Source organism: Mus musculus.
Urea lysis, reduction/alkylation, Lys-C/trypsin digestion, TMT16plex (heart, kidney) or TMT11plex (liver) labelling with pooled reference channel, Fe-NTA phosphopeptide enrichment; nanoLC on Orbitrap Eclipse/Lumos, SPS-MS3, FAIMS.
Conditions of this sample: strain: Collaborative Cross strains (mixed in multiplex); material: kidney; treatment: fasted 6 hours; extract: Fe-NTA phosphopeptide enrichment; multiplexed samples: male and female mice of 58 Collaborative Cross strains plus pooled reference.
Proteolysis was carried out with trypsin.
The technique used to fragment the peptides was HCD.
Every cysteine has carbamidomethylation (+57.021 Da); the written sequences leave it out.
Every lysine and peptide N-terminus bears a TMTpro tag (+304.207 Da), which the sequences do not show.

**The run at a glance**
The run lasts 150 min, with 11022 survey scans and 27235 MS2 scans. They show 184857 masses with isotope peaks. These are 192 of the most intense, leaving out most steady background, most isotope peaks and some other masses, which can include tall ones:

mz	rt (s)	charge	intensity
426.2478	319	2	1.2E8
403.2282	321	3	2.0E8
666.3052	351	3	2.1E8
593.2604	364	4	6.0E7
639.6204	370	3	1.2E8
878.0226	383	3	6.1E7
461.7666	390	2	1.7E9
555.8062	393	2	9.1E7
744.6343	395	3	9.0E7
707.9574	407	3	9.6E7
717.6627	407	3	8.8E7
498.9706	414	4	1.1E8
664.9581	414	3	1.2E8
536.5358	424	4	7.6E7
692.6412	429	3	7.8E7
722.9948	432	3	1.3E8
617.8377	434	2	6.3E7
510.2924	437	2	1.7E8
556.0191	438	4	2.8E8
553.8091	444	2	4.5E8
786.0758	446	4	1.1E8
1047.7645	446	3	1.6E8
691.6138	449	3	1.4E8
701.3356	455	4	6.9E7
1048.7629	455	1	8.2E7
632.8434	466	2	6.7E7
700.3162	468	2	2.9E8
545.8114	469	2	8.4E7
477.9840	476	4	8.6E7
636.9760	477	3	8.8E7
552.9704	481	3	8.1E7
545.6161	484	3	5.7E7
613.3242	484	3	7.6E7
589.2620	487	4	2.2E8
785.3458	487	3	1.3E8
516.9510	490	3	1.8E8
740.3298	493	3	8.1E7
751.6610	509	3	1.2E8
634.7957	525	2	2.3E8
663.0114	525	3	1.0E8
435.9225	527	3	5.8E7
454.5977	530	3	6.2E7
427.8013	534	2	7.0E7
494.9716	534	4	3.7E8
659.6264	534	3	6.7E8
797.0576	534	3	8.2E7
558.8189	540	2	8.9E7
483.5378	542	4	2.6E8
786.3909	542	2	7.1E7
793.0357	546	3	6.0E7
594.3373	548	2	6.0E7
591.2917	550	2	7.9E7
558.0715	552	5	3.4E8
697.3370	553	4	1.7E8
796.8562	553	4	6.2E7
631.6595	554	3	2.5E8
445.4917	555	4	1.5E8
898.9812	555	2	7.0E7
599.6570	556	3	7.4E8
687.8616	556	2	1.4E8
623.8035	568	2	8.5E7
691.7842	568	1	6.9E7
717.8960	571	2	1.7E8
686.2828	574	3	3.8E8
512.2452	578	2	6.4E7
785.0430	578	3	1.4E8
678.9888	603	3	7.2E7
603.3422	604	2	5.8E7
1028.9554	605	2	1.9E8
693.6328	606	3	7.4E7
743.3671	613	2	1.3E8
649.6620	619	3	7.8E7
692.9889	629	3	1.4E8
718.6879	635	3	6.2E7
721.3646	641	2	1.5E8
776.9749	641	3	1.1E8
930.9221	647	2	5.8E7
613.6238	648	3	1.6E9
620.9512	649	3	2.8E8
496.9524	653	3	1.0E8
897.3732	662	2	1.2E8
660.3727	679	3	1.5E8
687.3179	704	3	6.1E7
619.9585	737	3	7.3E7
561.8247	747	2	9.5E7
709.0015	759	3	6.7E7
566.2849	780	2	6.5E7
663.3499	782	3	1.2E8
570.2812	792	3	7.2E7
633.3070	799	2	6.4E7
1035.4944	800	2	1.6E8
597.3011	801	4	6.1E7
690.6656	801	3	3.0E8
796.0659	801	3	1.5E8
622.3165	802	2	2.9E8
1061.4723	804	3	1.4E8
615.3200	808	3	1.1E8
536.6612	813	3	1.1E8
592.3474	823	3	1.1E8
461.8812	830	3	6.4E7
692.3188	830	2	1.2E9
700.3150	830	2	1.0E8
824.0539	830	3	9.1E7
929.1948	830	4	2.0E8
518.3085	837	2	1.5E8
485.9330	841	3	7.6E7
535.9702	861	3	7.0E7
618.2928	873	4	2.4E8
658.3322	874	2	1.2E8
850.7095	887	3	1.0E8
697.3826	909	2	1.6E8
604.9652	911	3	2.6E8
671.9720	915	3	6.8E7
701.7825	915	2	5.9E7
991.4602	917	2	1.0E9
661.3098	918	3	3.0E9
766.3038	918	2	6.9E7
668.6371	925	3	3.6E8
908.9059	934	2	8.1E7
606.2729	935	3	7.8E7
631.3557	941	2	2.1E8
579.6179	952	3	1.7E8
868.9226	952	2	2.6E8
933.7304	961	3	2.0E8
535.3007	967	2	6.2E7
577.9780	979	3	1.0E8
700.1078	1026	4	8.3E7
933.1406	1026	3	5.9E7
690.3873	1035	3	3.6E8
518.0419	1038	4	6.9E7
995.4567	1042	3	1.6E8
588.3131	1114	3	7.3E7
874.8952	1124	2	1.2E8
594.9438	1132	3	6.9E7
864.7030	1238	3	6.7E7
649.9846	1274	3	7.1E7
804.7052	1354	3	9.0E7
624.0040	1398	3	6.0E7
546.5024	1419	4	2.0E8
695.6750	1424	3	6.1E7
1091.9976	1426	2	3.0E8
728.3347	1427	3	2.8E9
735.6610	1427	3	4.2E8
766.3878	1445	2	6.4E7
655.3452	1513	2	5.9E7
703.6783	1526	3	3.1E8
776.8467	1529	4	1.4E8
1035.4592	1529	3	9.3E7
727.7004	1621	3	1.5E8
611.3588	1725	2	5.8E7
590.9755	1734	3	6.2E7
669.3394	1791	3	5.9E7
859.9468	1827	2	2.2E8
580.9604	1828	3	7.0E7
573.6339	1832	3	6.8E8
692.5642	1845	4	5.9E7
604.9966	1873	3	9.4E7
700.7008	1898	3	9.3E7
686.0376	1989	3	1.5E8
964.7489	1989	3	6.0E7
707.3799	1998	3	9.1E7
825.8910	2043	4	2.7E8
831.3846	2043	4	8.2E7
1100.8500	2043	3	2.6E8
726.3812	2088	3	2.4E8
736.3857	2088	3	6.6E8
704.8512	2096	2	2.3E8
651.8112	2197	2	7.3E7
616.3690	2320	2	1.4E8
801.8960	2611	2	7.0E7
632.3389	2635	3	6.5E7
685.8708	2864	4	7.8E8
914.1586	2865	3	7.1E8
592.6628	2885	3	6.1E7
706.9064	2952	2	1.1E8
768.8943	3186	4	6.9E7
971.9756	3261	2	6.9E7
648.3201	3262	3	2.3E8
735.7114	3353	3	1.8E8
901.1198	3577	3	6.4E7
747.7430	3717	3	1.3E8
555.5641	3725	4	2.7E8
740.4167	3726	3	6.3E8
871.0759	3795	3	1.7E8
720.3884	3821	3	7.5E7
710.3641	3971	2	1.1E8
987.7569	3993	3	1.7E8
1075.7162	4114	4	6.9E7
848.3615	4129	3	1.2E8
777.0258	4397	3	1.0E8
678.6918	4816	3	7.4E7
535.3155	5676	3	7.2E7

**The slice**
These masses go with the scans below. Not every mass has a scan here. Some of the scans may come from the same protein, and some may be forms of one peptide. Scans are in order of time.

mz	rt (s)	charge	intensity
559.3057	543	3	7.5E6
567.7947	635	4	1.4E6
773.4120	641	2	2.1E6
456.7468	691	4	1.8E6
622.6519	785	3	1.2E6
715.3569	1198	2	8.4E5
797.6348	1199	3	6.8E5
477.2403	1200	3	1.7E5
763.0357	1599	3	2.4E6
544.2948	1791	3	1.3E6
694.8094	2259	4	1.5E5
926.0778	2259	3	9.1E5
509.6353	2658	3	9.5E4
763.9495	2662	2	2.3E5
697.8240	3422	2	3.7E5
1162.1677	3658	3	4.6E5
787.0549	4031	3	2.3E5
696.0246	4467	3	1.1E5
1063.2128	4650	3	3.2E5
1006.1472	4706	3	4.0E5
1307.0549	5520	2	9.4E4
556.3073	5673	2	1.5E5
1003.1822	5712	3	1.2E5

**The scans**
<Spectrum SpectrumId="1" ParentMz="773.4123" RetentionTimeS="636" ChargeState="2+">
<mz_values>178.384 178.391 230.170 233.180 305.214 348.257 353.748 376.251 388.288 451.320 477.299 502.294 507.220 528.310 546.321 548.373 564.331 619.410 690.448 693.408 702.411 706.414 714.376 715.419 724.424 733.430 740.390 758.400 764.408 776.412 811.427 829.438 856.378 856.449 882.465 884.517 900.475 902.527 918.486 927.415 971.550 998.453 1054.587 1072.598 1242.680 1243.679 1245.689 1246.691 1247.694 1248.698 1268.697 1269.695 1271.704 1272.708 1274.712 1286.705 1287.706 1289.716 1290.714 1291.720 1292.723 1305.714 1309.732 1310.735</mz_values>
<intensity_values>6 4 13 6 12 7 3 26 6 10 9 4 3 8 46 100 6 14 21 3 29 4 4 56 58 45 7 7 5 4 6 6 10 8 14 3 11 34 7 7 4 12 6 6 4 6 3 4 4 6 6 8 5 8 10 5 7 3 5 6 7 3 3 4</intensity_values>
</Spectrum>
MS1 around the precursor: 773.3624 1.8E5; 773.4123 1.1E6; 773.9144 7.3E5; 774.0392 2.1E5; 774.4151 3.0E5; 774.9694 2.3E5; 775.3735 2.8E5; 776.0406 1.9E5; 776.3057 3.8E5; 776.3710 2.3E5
Top hit: ATS[Phospho]PDAAPK (99%)
Assignments:
- y2+, 548.373
- precursor-H3PO4++, 724.424
- b3-H3PO4+, 546.321
- y6+, 902.527
- b1+, 376.251
- y4+, 690.448
- y3+, 619.410
- cleaved tag, 305.214
- b7+, 998.453
- b7-H3PO4+, 900.475
- y1+, 451.320
- b5+, 856.378
- b2+, 477.299
- b5-H3PO4+, 758.400
- a1+, 348.257
- b6+, 927.415
- b6-H3PO4+, 829.438
- y8-H3PO4+, 1072.598
- precursor-H2O++, 764.408
- y7-H3PO4+, 971.550
- y6-H2O+, 884.517

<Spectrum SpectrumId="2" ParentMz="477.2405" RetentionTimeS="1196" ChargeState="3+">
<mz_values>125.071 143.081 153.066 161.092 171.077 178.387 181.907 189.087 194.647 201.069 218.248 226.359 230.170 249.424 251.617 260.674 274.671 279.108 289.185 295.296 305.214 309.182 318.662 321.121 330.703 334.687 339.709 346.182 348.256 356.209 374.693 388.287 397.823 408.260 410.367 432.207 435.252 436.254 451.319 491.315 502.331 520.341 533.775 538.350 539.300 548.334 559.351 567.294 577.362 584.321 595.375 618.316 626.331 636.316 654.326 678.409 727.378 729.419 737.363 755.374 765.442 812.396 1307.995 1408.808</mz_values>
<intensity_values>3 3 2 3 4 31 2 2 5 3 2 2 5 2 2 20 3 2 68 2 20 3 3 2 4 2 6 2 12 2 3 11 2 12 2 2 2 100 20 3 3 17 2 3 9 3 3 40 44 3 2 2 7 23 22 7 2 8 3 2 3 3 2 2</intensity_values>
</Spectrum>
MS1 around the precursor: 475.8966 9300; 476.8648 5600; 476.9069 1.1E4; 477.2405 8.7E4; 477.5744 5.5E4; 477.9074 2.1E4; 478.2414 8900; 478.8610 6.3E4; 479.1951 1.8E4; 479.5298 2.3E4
Top hit: MMSTGS[Phospho]K (99%)
Assignments:
- b1+, 436.254
- y3-H3PO4++, 289.185
- y3-H3PO4+, 577.362
- b2+, 567.294
- b3-H2O+, 636.316
- b3+, 654.326
- cleaved tag, 305.214
- y1+, 451.319
- y2-H3PO4++, 260.674
- y2-H3PO4+, 520.341
- a1+, 408.260
- a2+, 539.300
- a3+, 626.331
- y4-H3PO4+, 678.409
- y4-H3PO4++, 339.709
- internal ST-H2O, 171.077
- b4-H2O+, 737.363
- y5-H3PO4+, 765.442
- b5+, 812.396
- internal ST-CO, 161.092
- y2+, 618.316
- b4+, 755.374
- a4+, 727.378
- internal ST, 189.087

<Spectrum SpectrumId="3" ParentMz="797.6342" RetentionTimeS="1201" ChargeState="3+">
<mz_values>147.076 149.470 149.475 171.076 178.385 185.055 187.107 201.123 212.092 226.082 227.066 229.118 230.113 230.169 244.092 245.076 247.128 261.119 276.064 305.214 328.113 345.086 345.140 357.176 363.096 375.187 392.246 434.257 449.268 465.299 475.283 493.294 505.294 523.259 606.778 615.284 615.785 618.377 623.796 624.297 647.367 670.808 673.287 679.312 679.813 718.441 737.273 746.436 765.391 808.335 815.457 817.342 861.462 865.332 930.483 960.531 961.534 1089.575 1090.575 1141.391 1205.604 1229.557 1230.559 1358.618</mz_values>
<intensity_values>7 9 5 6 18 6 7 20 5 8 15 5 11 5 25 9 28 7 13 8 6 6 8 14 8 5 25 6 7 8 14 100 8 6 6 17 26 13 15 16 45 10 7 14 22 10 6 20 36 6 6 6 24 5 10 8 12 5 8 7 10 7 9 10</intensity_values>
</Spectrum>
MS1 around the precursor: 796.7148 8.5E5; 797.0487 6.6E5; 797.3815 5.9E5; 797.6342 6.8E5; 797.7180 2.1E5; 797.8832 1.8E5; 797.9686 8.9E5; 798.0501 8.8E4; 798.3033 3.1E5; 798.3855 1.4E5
Top hit: STPGVS[Phospho]DDSDQCDS[Phospho]TQDI (60%); STPGVS[Phospho]DDSDQCDST[Phospho]QDI (15%); STPGVS[Phospho]DDS[Phospho]DQCDSTQDI (15%); STPGVSDDS[Phospho]DQCDS[Phospho]TQDI (10%)
The doubt is over which residue is modified.
Assignments under the best match:
- b2+, 493.294
- b4+, 647.367
- y2+, 247.128
- b1+, 392.246
- b5+, 746.436
- y3-H2O+, 357.176
- b2-H2O+, 475.283
- b7-H3PO4+, 930.483
- a5+, 718.441
- internal TQD, 345.140
- a2+, 465.299
- cleaved tag, 305.214
- b6-H3PO4+, 815.457
- y3+, 375.187
- y2-H2O+, 229.118

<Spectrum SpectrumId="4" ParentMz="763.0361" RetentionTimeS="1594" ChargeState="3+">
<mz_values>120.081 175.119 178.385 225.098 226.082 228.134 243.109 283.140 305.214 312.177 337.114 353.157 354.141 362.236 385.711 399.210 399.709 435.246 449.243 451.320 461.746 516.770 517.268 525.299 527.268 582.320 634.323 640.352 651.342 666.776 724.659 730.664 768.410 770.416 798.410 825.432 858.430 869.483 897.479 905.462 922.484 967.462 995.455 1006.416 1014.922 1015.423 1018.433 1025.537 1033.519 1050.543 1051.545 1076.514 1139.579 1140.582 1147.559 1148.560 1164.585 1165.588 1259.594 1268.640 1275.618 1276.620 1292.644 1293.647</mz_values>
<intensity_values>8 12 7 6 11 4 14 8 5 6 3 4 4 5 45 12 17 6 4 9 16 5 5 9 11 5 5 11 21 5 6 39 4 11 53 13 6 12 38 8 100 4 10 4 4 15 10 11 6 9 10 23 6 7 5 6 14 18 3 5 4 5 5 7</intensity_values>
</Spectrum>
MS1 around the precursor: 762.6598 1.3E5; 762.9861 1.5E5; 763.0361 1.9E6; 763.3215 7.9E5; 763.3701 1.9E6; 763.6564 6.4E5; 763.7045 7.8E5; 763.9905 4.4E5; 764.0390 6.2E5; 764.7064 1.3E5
Top hit: GYGS[Phospho]FVQNQPGQLQSHR (99%)
Assignments:
- y8+, 922.484
- b5-H3PO4+, 798.410
- b6-H3PO4+, 897.479
- b4-H3PO4+, 651.342
- y10+ 13C, 1165.588
- y8++, 461.746
- internal QN, 243.109
- y10+, 1164.585
- y7+, 825.432
- y1+, 175.119
- y3+, 399.210
- y4+, 527.268
- y5+, 640.352
- b7-H3PO4+, 1025.537
- b6+, 995.455
- y9+ 13C, 1051.545
- b2+, 525.299
- y9+, 1050.543
- internal QPG, 283.140
- imm(F), 120.081
- y8-NH3+, 905.462
- y11+ 13C, 1293.647
- b8-H3PO4+ 13C, 1140.582
- y9-NH3+, 1033.519
- y2+, 312.177
- b8-H3PO4+, 1139.579
- y10-NH3+ 13C, 1148.560
- internal SH, 225.098
- y9-H2O++ 13C, 517.268
- y11-NH3+ 13C, 1276.620
- b3+, 582.320
- y11+, 1292.644
- b1+, 362.236
- y10-NH3+, 1147.559
- cleaved tag, 305.214
- y9-H2O++, 516.770
- internal QSH, 353.157
- y11-NH3+, 1275.618
- y6+, 768.410
- a6+, 967.462
- internal VQ, 228.134

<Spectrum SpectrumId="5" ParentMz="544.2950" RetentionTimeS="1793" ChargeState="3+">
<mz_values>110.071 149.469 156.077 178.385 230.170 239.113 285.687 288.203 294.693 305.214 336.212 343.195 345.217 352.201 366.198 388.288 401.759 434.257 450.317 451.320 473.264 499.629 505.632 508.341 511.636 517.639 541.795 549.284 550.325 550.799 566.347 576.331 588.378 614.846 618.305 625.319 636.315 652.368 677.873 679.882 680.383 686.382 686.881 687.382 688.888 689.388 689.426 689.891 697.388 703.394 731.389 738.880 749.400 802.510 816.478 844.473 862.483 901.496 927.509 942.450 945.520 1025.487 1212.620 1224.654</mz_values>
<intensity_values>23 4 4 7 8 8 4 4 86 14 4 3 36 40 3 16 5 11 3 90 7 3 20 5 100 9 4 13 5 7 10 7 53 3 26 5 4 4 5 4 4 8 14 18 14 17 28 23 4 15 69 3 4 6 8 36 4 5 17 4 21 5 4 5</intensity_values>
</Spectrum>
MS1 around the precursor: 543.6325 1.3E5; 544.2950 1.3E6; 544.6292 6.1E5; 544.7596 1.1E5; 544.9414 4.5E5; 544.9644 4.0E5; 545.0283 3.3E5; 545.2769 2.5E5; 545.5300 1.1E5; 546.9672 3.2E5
Top hit: EDS[Phospho]LLTHK (99%)
Assignments:
- precursor-H3PO4+++, 511.636
- y1+, 451.320
- y2++, 294.693
- b4-H3PO4+, 731.389
- y2+, 588.378
- internal LTH, 352.201
- y3++, 345.217
- b5-H3PO4+, 844.473
- y3+, 689.426
- b3-H3PO4+, 618.305
- imm(H), 110.071
- b6-H3PO4+, 945.520
- cleaved tag, 305.214
- b2+, 549.284
- b1+, 434.257
- internal TH, 239.113
- y4+, 802.510
- y7-H3PO4++, 550.325
- y4++, 401.759
- b6-H2O+, 1025.487
- b5+, 942.450
- y6++, 541.795
- y3-H2O++, 336.212

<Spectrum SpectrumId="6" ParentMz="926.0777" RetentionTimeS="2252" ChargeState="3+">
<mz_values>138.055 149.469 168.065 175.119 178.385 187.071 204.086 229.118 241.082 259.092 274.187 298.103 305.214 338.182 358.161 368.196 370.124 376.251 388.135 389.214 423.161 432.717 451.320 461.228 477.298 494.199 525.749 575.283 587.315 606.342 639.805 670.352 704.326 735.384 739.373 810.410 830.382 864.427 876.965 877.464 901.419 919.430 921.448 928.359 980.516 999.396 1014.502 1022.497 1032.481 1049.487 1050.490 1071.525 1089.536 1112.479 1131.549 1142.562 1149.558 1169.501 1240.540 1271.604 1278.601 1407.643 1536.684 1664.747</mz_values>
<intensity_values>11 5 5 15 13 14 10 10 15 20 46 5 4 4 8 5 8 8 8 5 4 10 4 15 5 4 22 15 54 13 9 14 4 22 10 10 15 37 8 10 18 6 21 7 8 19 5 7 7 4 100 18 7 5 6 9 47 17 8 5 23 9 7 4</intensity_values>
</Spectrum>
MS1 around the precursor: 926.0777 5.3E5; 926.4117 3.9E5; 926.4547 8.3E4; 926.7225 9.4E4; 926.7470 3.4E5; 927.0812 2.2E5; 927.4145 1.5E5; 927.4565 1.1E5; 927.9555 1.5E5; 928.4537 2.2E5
Top hit: ATEEEGEVEEEAGLACT[Phospho]PTDVR (99%)
Assignments:
- b7+, 1050.490
- y5+, 587.315
- b8+, 1149.558
- y2+, 274.187
- b5+, 864.427
- b9+, 1278.601
- b4+, 735.384
- b6+, 921.448
- internal EE, 259.092
- y8+, 999.396
- y10-H3PO4+, 1071.525
- y8-H3PO4+, 901.419
- y10+, 1169.501
- y1+, 175.119
- internal EE-H2O, 241.082
- y7-H3PO4+, 830.382
- y6-H3PO4+, 670.352
- internal EG, 187.071
- b3+, 606.342
- internal EV, 229.118
- y11-H3PO4+, 1142.562
- b10+, 1407.643
- y11+, 1240.540
- b1+, 376.251
- internal EVE, 358.161
- internal EEE-H2O, 370.124
- internal EEE, 388.135
- y7+, 928.359
- b7-H2O+, 1032.481
- a7+, 1022.497
- b11+, 1536.684
- b8-H2O+, 1131.549
- b2+, 477.298
- y3+, 389.214
- y9+, 1112.479
- y9-H3PO4+, 1014.502
- y12-H3PO4+, 1271.604
- b13+, 1664.747
- cleaved tag, 305.214

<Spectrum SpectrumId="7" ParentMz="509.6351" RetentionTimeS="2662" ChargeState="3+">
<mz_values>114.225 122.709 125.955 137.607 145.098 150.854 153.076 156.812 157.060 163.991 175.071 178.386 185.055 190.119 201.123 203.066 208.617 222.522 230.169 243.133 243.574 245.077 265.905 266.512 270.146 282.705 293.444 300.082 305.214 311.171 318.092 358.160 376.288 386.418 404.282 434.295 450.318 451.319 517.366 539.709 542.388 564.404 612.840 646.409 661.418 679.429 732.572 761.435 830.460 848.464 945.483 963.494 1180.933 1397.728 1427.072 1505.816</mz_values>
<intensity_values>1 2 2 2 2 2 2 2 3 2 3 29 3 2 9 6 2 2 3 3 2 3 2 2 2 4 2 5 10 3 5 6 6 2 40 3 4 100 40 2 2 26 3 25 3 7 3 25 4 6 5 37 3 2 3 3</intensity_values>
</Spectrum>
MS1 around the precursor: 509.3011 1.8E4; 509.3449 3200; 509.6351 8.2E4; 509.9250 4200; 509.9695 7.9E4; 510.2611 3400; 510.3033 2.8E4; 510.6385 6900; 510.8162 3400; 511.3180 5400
Top hit: VLEDSDLK (98%)
Assignments:
- y1+, 451.319
- b1+, 404.282
- b2+, 517.366
- b6+, 963.494
- y2+, 564.404
- b3+, 646.409
- b4+, 761.435
- cleaved tag, 305.214
- y3+, 679.429
- internal DS, 203.066
- a1+, 376.288
- b5+, 848.464
- internal LED, 358.160
- internal DSD-H2O, 300.082
- b6-H2O+, 945.483
- internal DSD, 318.092
- b5-H2O+, 830.460
- y2++, 282.705
- internal LE, 243.133
- internal ED, 245.077
- internal DS-H2O, 185.055
- internal DS-CO, 175.071
- y1-NH3+, 434.295
- y3-H2O+, 661.418

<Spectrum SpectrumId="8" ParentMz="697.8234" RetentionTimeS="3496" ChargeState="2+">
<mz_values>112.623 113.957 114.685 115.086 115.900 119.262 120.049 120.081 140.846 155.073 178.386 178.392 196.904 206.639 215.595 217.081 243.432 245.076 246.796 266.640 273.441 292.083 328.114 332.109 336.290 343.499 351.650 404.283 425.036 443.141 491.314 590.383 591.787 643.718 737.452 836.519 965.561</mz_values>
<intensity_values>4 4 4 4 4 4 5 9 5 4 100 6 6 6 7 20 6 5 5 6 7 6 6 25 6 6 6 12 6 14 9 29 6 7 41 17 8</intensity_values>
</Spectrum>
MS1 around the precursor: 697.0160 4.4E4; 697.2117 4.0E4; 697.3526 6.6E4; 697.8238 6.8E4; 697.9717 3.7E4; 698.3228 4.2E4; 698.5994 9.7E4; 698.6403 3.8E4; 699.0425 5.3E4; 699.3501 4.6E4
Top hit: VSVFVEDT[Phospho]D (99%)
Assignments:
- b4+, 737.452
- b3+, 590.383
- y3-H3PO4+, 332.109
- y2-H3PO4+, 217.081
- b5+, 836.519
- b1+, 404.283
- b2+, 491.314
- imm(F), 120.081
- b6+, 965.561

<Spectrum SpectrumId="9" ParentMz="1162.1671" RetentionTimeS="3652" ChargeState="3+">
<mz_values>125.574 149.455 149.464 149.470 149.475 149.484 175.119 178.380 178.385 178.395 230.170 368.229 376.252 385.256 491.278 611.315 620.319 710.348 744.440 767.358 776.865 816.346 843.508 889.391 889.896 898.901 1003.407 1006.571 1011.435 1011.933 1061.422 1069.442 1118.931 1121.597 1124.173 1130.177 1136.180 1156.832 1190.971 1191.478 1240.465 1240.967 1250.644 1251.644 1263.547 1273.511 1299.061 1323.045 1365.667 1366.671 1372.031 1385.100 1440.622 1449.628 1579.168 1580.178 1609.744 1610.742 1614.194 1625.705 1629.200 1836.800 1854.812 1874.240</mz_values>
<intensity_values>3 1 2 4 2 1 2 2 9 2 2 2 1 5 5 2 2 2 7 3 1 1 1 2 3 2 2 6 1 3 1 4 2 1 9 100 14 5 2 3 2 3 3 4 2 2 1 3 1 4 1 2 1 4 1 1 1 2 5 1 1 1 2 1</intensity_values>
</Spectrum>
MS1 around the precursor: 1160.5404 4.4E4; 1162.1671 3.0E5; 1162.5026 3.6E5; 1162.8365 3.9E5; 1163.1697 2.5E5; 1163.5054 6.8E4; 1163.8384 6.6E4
Top hit: ADEATAGGSRS[Phospho]EDEDEDDEDYVPYVPLR (35%); ADEAT[Phospho]AGGSRSEDEDEDDEDYVPYVPLR (30%); ADEATAGGS[Phospho]RSEDEDEDDEDYVPYVPLR (25%)
The doubt is over which residue is modified.
Assignments under the best match:
- y6+, 744.440
- y8+, 1006.571
- b2+, 491.278
- y3+, 385.256
- y10+ 13C, 1251.644
- b20-H3PO4++ 13C, 1191.478
- b15-H3PO4++ 13C, 889.896
- b13-H3PO4++, 767.358
- y10+, 1250.644
- b17-H3PO4++ 13C, 1011.933
- y1+, 175.119
- b3+, 620.319
- y3-NH3+, 368.229
- b20-H3PO4++, 1190.971
- b15-H3PO4++, 889.391
- y7+, 843.508
- b13++, 816.346
- b17-H3PO4++, 1011.435
- y9+, 1121.597
- b1+, 376.252
- y11+, 1365.667
- y13+, 1609.744

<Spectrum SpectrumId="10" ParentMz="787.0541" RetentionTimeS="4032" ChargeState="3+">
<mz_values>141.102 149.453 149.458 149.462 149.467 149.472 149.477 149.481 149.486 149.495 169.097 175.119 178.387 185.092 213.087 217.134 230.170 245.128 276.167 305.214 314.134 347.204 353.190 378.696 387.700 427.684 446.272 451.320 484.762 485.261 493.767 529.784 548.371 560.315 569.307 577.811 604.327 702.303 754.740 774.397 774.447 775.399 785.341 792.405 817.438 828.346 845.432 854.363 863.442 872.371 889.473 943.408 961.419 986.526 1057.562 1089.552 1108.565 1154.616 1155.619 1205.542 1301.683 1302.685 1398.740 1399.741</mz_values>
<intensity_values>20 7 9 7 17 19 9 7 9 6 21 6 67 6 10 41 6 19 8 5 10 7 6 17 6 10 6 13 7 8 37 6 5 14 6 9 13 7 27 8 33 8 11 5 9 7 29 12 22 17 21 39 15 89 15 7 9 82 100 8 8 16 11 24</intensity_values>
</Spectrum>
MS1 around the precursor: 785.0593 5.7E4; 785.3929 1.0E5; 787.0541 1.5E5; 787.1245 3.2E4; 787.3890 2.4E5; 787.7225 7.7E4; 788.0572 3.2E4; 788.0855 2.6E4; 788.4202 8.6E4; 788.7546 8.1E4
Top hit: TS[Phospho]ETSAPFPAPDTINVATR (75%); T[Phospho]SETSAPFPAPDTINVATR (25%)
The doubt is over which residue is modified.
Assignments under the best match:
- y11+ 13C, 1155.619
- y9+, 986.526
- y11+, 1154.616
- internal PF-CO, 217.134
- b6-H2O+, 943.408
- y9++, 493.767
- y7+, 774.447
- b6-H3PO4+, 863.442
- y8+, 889.473
- internal AP, 169.097
- internal AP-CO, 141.102
- internal PF, 245.128
- b5-H2O+, 872.371
- y10+, 1057.562
- b6+, 961.419
- y5+, 560.315
- b3-H3PO4+, 604.327
- y13+, 1398.740
- b4-H2O+, 785.341
- internal PD, 213.087
- internal PDT, 314.134
- y11++, 577.811
- y12+, 1301.683
- y9-H2O++ 13C, 485.261
- y2+, 276.167
- b8+, 1205.542
- y9-H2O++, 484.762
- b3+, 702.303
- y3+, 347.204
- y1+, 175.119
- internal PD-CO, 185.092
- y4+, 446.272
- cleaved tag, 305.214
- b5-H3PO4+, 792.405

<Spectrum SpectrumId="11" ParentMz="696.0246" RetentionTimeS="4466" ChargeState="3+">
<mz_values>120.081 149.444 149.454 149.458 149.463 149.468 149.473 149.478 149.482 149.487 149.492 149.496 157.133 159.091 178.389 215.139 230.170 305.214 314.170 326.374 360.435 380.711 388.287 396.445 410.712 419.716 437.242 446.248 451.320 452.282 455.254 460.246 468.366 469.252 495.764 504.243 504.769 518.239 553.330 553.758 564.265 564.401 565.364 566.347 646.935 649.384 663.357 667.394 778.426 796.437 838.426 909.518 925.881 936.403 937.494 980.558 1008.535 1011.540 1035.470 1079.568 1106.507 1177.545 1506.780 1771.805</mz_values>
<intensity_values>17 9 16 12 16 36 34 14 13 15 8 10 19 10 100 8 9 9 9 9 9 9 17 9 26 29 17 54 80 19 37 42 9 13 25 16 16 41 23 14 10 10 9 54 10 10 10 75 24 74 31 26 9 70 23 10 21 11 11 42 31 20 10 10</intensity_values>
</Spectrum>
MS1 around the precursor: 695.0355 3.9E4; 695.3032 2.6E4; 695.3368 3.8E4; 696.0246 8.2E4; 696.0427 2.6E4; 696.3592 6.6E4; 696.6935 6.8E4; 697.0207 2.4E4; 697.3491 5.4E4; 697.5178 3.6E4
Top hit: FTT[Phospho]SDVAAIETDK (50%); FTTS[Phospho]DVAAIETDK (45%)
The doubt is over which residue is modified.
Assignments under the best match:
- y1+, 451.320
- y3+, 667.394
- y4+, 796.437
- b5+, 936.403
- y2+, 566.347
- b8-H3PO4+, 1079.568
- b7+, 1106.507
- b5-H3PO4+, 838.426
- y5+, 909.518
- y4-H2O+, 778.426
- b6-H3PO4+, 937.494
- b2+, 553.330
- b7-H3PO4+, 1008.535
- b8+, 1177.545
- b1+, 452.282
- imm(F), 120.081
- b6+, 1035.470
- y3-H2O+, 649.384
- y6+, 980.558
- cleaved tag, 305.214
- internal AIE, 314.170

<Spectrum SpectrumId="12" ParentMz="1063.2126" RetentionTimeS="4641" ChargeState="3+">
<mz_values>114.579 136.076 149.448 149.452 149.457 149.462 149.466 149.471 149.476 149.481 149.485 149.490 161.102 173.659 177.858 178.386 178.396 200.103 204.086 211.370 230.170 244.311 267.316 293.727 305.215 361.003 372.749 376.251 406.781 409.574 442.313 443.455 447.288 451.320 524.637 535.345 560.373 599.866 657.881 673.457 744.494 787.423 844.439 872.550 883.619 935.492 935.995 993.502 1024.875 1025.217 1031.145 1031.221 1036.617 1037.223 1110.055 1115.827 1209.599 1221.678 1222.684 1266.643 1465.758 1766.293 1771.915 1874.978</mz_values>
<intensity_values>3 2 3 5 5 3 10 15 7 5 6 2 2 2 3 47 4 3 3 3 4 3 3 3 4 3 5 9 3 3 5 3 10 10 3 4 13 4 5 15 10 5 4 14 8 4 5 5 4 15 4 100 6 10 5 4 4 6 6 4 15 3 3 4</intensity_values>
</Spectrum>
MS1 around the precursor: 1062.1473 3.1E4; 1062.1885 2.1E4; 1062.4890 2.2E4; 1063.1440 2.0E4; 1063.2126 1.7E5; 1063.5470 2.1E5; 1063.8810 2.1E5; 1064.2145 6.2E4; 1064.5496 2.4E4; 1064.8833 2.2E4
Top hit: AALLAQYADVT[Phospho]DEEDEADKK (95%)
Assignments:
- b4+, 673.457
- b6+, 872.550
- b3+, 560.373
- y1+, 451.320
- b5+, 744.494
- b2+, 447.288
- b1+, 376.251
- y2+, 883.619
- b9+ 13C, 1222.684
- b9+, 1221.678
- y2++, 442.313
- y5++, 599.866
- cleaved tag, 305.215
- y4++, 535.345
- imm(Y), 136.076

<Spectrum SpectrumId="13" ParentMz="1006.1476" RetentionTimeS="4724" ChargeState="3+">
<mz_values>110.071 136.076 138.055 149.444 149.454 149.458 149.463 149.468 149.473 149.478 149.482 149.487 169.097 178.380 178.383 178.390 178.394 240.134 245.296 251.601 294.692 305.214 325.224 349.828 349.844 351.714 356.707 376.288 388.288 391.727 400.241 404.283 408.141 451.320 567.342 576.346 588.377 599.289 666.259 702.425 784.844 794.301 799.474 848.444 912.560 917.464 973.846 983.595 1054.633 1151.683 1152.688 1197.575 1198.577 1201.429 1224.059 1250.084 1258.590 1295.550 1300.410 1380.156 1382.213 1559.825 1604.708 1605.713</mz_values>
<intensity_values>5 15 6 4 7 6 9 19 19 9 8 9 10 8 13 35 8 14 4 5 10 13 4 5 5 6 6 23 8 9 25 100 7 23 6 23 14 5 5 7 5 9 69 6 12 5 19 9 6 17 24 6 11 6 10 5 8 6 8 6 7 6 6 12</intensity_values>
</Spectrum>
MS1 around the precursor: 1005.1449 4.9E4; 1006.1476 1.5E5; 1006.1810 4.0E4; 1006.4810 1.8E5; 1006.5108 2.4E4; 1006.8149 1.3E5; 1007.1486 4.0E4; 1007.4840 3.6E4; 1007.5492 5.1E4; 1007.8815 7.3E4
Top hit: VPS[Phospho]YDSFDYEDYPAALPNHK (85%); VPSYDS[Phospho]FDYEDYPAALPNHK (15%)
The doubt is over which residue is modified.
Assignments under the best match:
- b1+, 404.283
- y4+, 799.474
- y4++, 400.241
- y8+ 13C, 1152.688
- y1+, 451.320
- y8++, 576.346
- a1+, 376.288
- y8+, 1151.683
- imm(Y), 136.076
- internal PAA, 240.134
- y2+, 588.377
- cleaved tag, 305.214
- y5+, 912.560
- y2++, 294.692
- internal PA, 169.097
- y4-NH3++, 391.727
- y6+, 983.595
- internal DYE, 408.141
- y3+, 702.425
- y7+, 1054.633
- y3++, 351.714
- b5-H3PO4+, 848.444
- b8+, 1295.550
- b8-H3PO4+, 1197.575
- b11-H3PO4+, 1604.708
- imm(H), 110.071

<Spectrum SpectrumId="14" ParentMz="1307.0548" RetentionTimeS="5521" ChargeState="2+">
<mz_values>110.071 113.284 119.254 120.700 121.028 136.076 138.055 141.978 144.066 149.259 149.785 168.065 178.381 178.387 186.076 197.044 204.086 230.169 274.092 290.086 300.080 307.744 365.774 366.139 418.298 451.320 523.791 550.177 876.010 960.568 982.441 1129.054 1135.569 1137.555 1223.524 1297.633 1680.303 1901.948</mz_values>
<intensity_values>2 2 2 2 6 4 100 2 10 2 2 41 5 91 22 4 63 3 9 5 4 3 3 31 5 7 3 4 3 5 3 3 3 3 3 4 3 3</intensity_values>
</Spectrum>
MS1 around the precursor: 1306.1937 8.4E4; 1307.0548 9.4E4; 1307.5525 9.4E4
Top hit: no confident match

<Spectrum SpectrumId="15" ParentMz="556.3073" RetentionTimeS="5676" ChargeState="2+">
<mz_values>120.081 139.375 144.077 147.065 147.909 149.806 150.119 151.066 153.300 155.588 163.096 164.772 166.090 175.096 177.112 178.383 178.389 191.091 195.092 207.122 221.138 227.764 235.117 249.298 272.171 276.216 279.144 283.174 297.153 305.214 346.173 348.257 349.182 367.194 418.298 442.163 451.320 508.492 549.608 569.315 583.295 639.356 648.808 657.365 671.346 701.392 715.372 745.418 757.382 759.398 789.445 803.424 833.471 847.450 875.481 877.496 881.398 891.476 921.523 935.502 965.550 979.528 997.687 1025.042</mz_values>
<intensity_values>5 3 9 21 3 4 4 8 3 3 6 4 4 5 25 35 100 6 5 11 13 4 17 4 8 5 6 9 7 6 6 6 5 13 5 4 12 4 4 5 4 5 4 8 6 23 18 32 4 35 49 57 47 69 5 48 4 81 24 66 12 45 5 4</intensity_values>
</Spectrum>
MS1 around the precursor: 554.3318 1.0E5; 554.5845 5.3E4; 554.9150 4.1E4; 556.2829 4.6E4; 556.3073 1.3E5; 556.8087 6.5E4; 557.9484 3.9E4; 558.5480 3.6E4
Top hit: no reliable match

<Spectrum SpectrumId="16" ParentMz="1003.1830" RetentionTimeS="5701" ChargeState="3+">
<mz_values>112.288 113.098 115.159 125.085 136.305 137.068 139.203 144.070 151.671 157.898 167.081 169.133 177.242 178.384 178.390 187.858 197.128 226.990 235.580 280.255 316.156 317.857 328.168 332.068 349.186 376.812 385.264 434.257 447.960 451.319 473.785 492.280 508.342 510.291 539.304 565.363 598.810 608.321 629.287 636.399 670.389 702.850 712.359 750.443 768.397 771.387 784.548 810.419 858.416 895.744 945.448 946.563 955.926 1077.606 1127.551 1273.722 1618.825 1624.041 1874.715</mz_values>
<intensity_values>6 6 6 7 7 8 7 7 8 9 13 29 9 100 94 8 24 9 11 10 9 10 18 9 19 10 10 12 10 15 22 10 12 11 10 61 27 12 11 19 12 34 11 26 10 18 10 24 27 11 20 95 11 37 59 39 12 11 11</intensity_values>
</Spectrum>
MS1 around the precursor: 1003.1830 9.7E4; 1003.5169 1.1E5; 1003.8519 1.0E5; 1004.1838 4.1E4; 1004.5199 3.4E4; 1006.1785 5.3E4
Top hit: ESSYSSLS[Phospho]PPTLTPVMPVNAGGK (95%)
Assignments:
- y7+, 946.563
- y3+, 565.363
- b8-H3PO4+, 1127.551
- y10+, 1273.722
- y8+, 1077.606
- internal PV-CO, 169.133
- b5+, 858.416
- y5+, 750.443
- internal PV, 197.128
- y7++, 473.785
- b6+, 945.448
- y4+, 636.399
- internal PVM, 328.168
- b4+, 771.387
- y1+, 451.319
- y2+, 508.342
- b3+, 608.321
- b1+, 434.257
- internal PPTLT, 510.291
- y8++, 539.304

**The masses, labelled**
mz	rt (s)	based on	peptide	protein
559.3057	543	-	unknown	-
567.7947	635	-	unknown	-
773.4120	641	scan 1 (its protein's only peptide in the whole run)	ATS[Phospho]PDAAPK	Trim25 (rests on one peptide)
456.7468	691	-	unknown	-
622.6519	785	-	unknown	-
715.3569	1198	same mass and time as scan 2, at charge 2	MMSTGS[Phospho]K	Cpd
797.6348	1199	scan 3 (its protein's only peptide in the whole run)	STPGVS[Phospho]DDSDQCDS[Phospho]TQDI (site uncertain)	Dtnbp1 (rests on one peptide)
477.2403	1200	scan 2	MMSTGS[Phospho]K	Cpd
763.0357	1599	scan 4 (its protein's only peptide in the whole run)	GYGS[Phospho]FVQNQPGQLQSHR	Rhpn1 (rests on one peptide)
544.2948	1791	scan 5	EDS[Phospho]LLTHK	Epb41l5
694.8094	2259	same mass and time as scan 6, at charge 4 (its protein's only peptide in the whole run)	ATEEEGEVEEEAGLACT[Phospho]PTDVR	Ccnd1 (rests on one peptide)
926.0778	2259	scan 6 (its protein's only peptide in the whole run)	ATEEEGEVEEEAGLACT[Phospho]PTDVR	Ccnd1 (rests on one peptide)
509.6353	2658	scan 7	VLEDSDLK	Hspa5
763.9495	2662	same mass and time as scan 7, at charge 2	VLEDSDLK	Hspa5
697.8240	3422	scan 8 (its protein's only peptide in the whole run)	VSVFVEDT[Phospho]D	Mpzl2 (rests on one peptide)
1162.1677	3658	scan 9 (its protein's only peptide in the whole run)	ADEATAGGSRS[Phospho]EDEDEDDEDYVPYVPLR (site uncertain)	Ddx41 (rests on one peptide)
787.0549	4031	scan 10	TS[Phospho]ETSAPFPAPDTINVATR (site uncertain)	Epb41l5
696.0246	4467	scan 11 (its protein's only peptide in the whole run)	FTT[Phospho]SDVAAIETDK (site uncertain)	Hk1 (rests on one peptide)
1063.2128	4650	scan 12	AALLAQYADVT[Phospho]DEEDEADKK	Ccdc43
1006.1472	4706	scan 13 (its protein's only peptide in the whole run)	VPS[Phospho]YDSFDYEDYPAALPNHK (site uncertain)	Ets1 (rests on one peptide)
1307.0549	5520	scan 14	unknown	-
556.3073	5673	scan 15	unknown	-
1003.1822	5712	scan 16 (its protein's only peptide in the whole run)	ESSYSSLS[Phospho]PPTLTPVMPVNAGGK	Jmjd1c (rests on one peptide)

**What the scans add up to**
- Scans 5 and 10: 2 peptides of Band 4.1-like protein 5 (Epb41l5, Q8BGS1). These scans cover residues 469-487 and 579-586 of its 731 residues.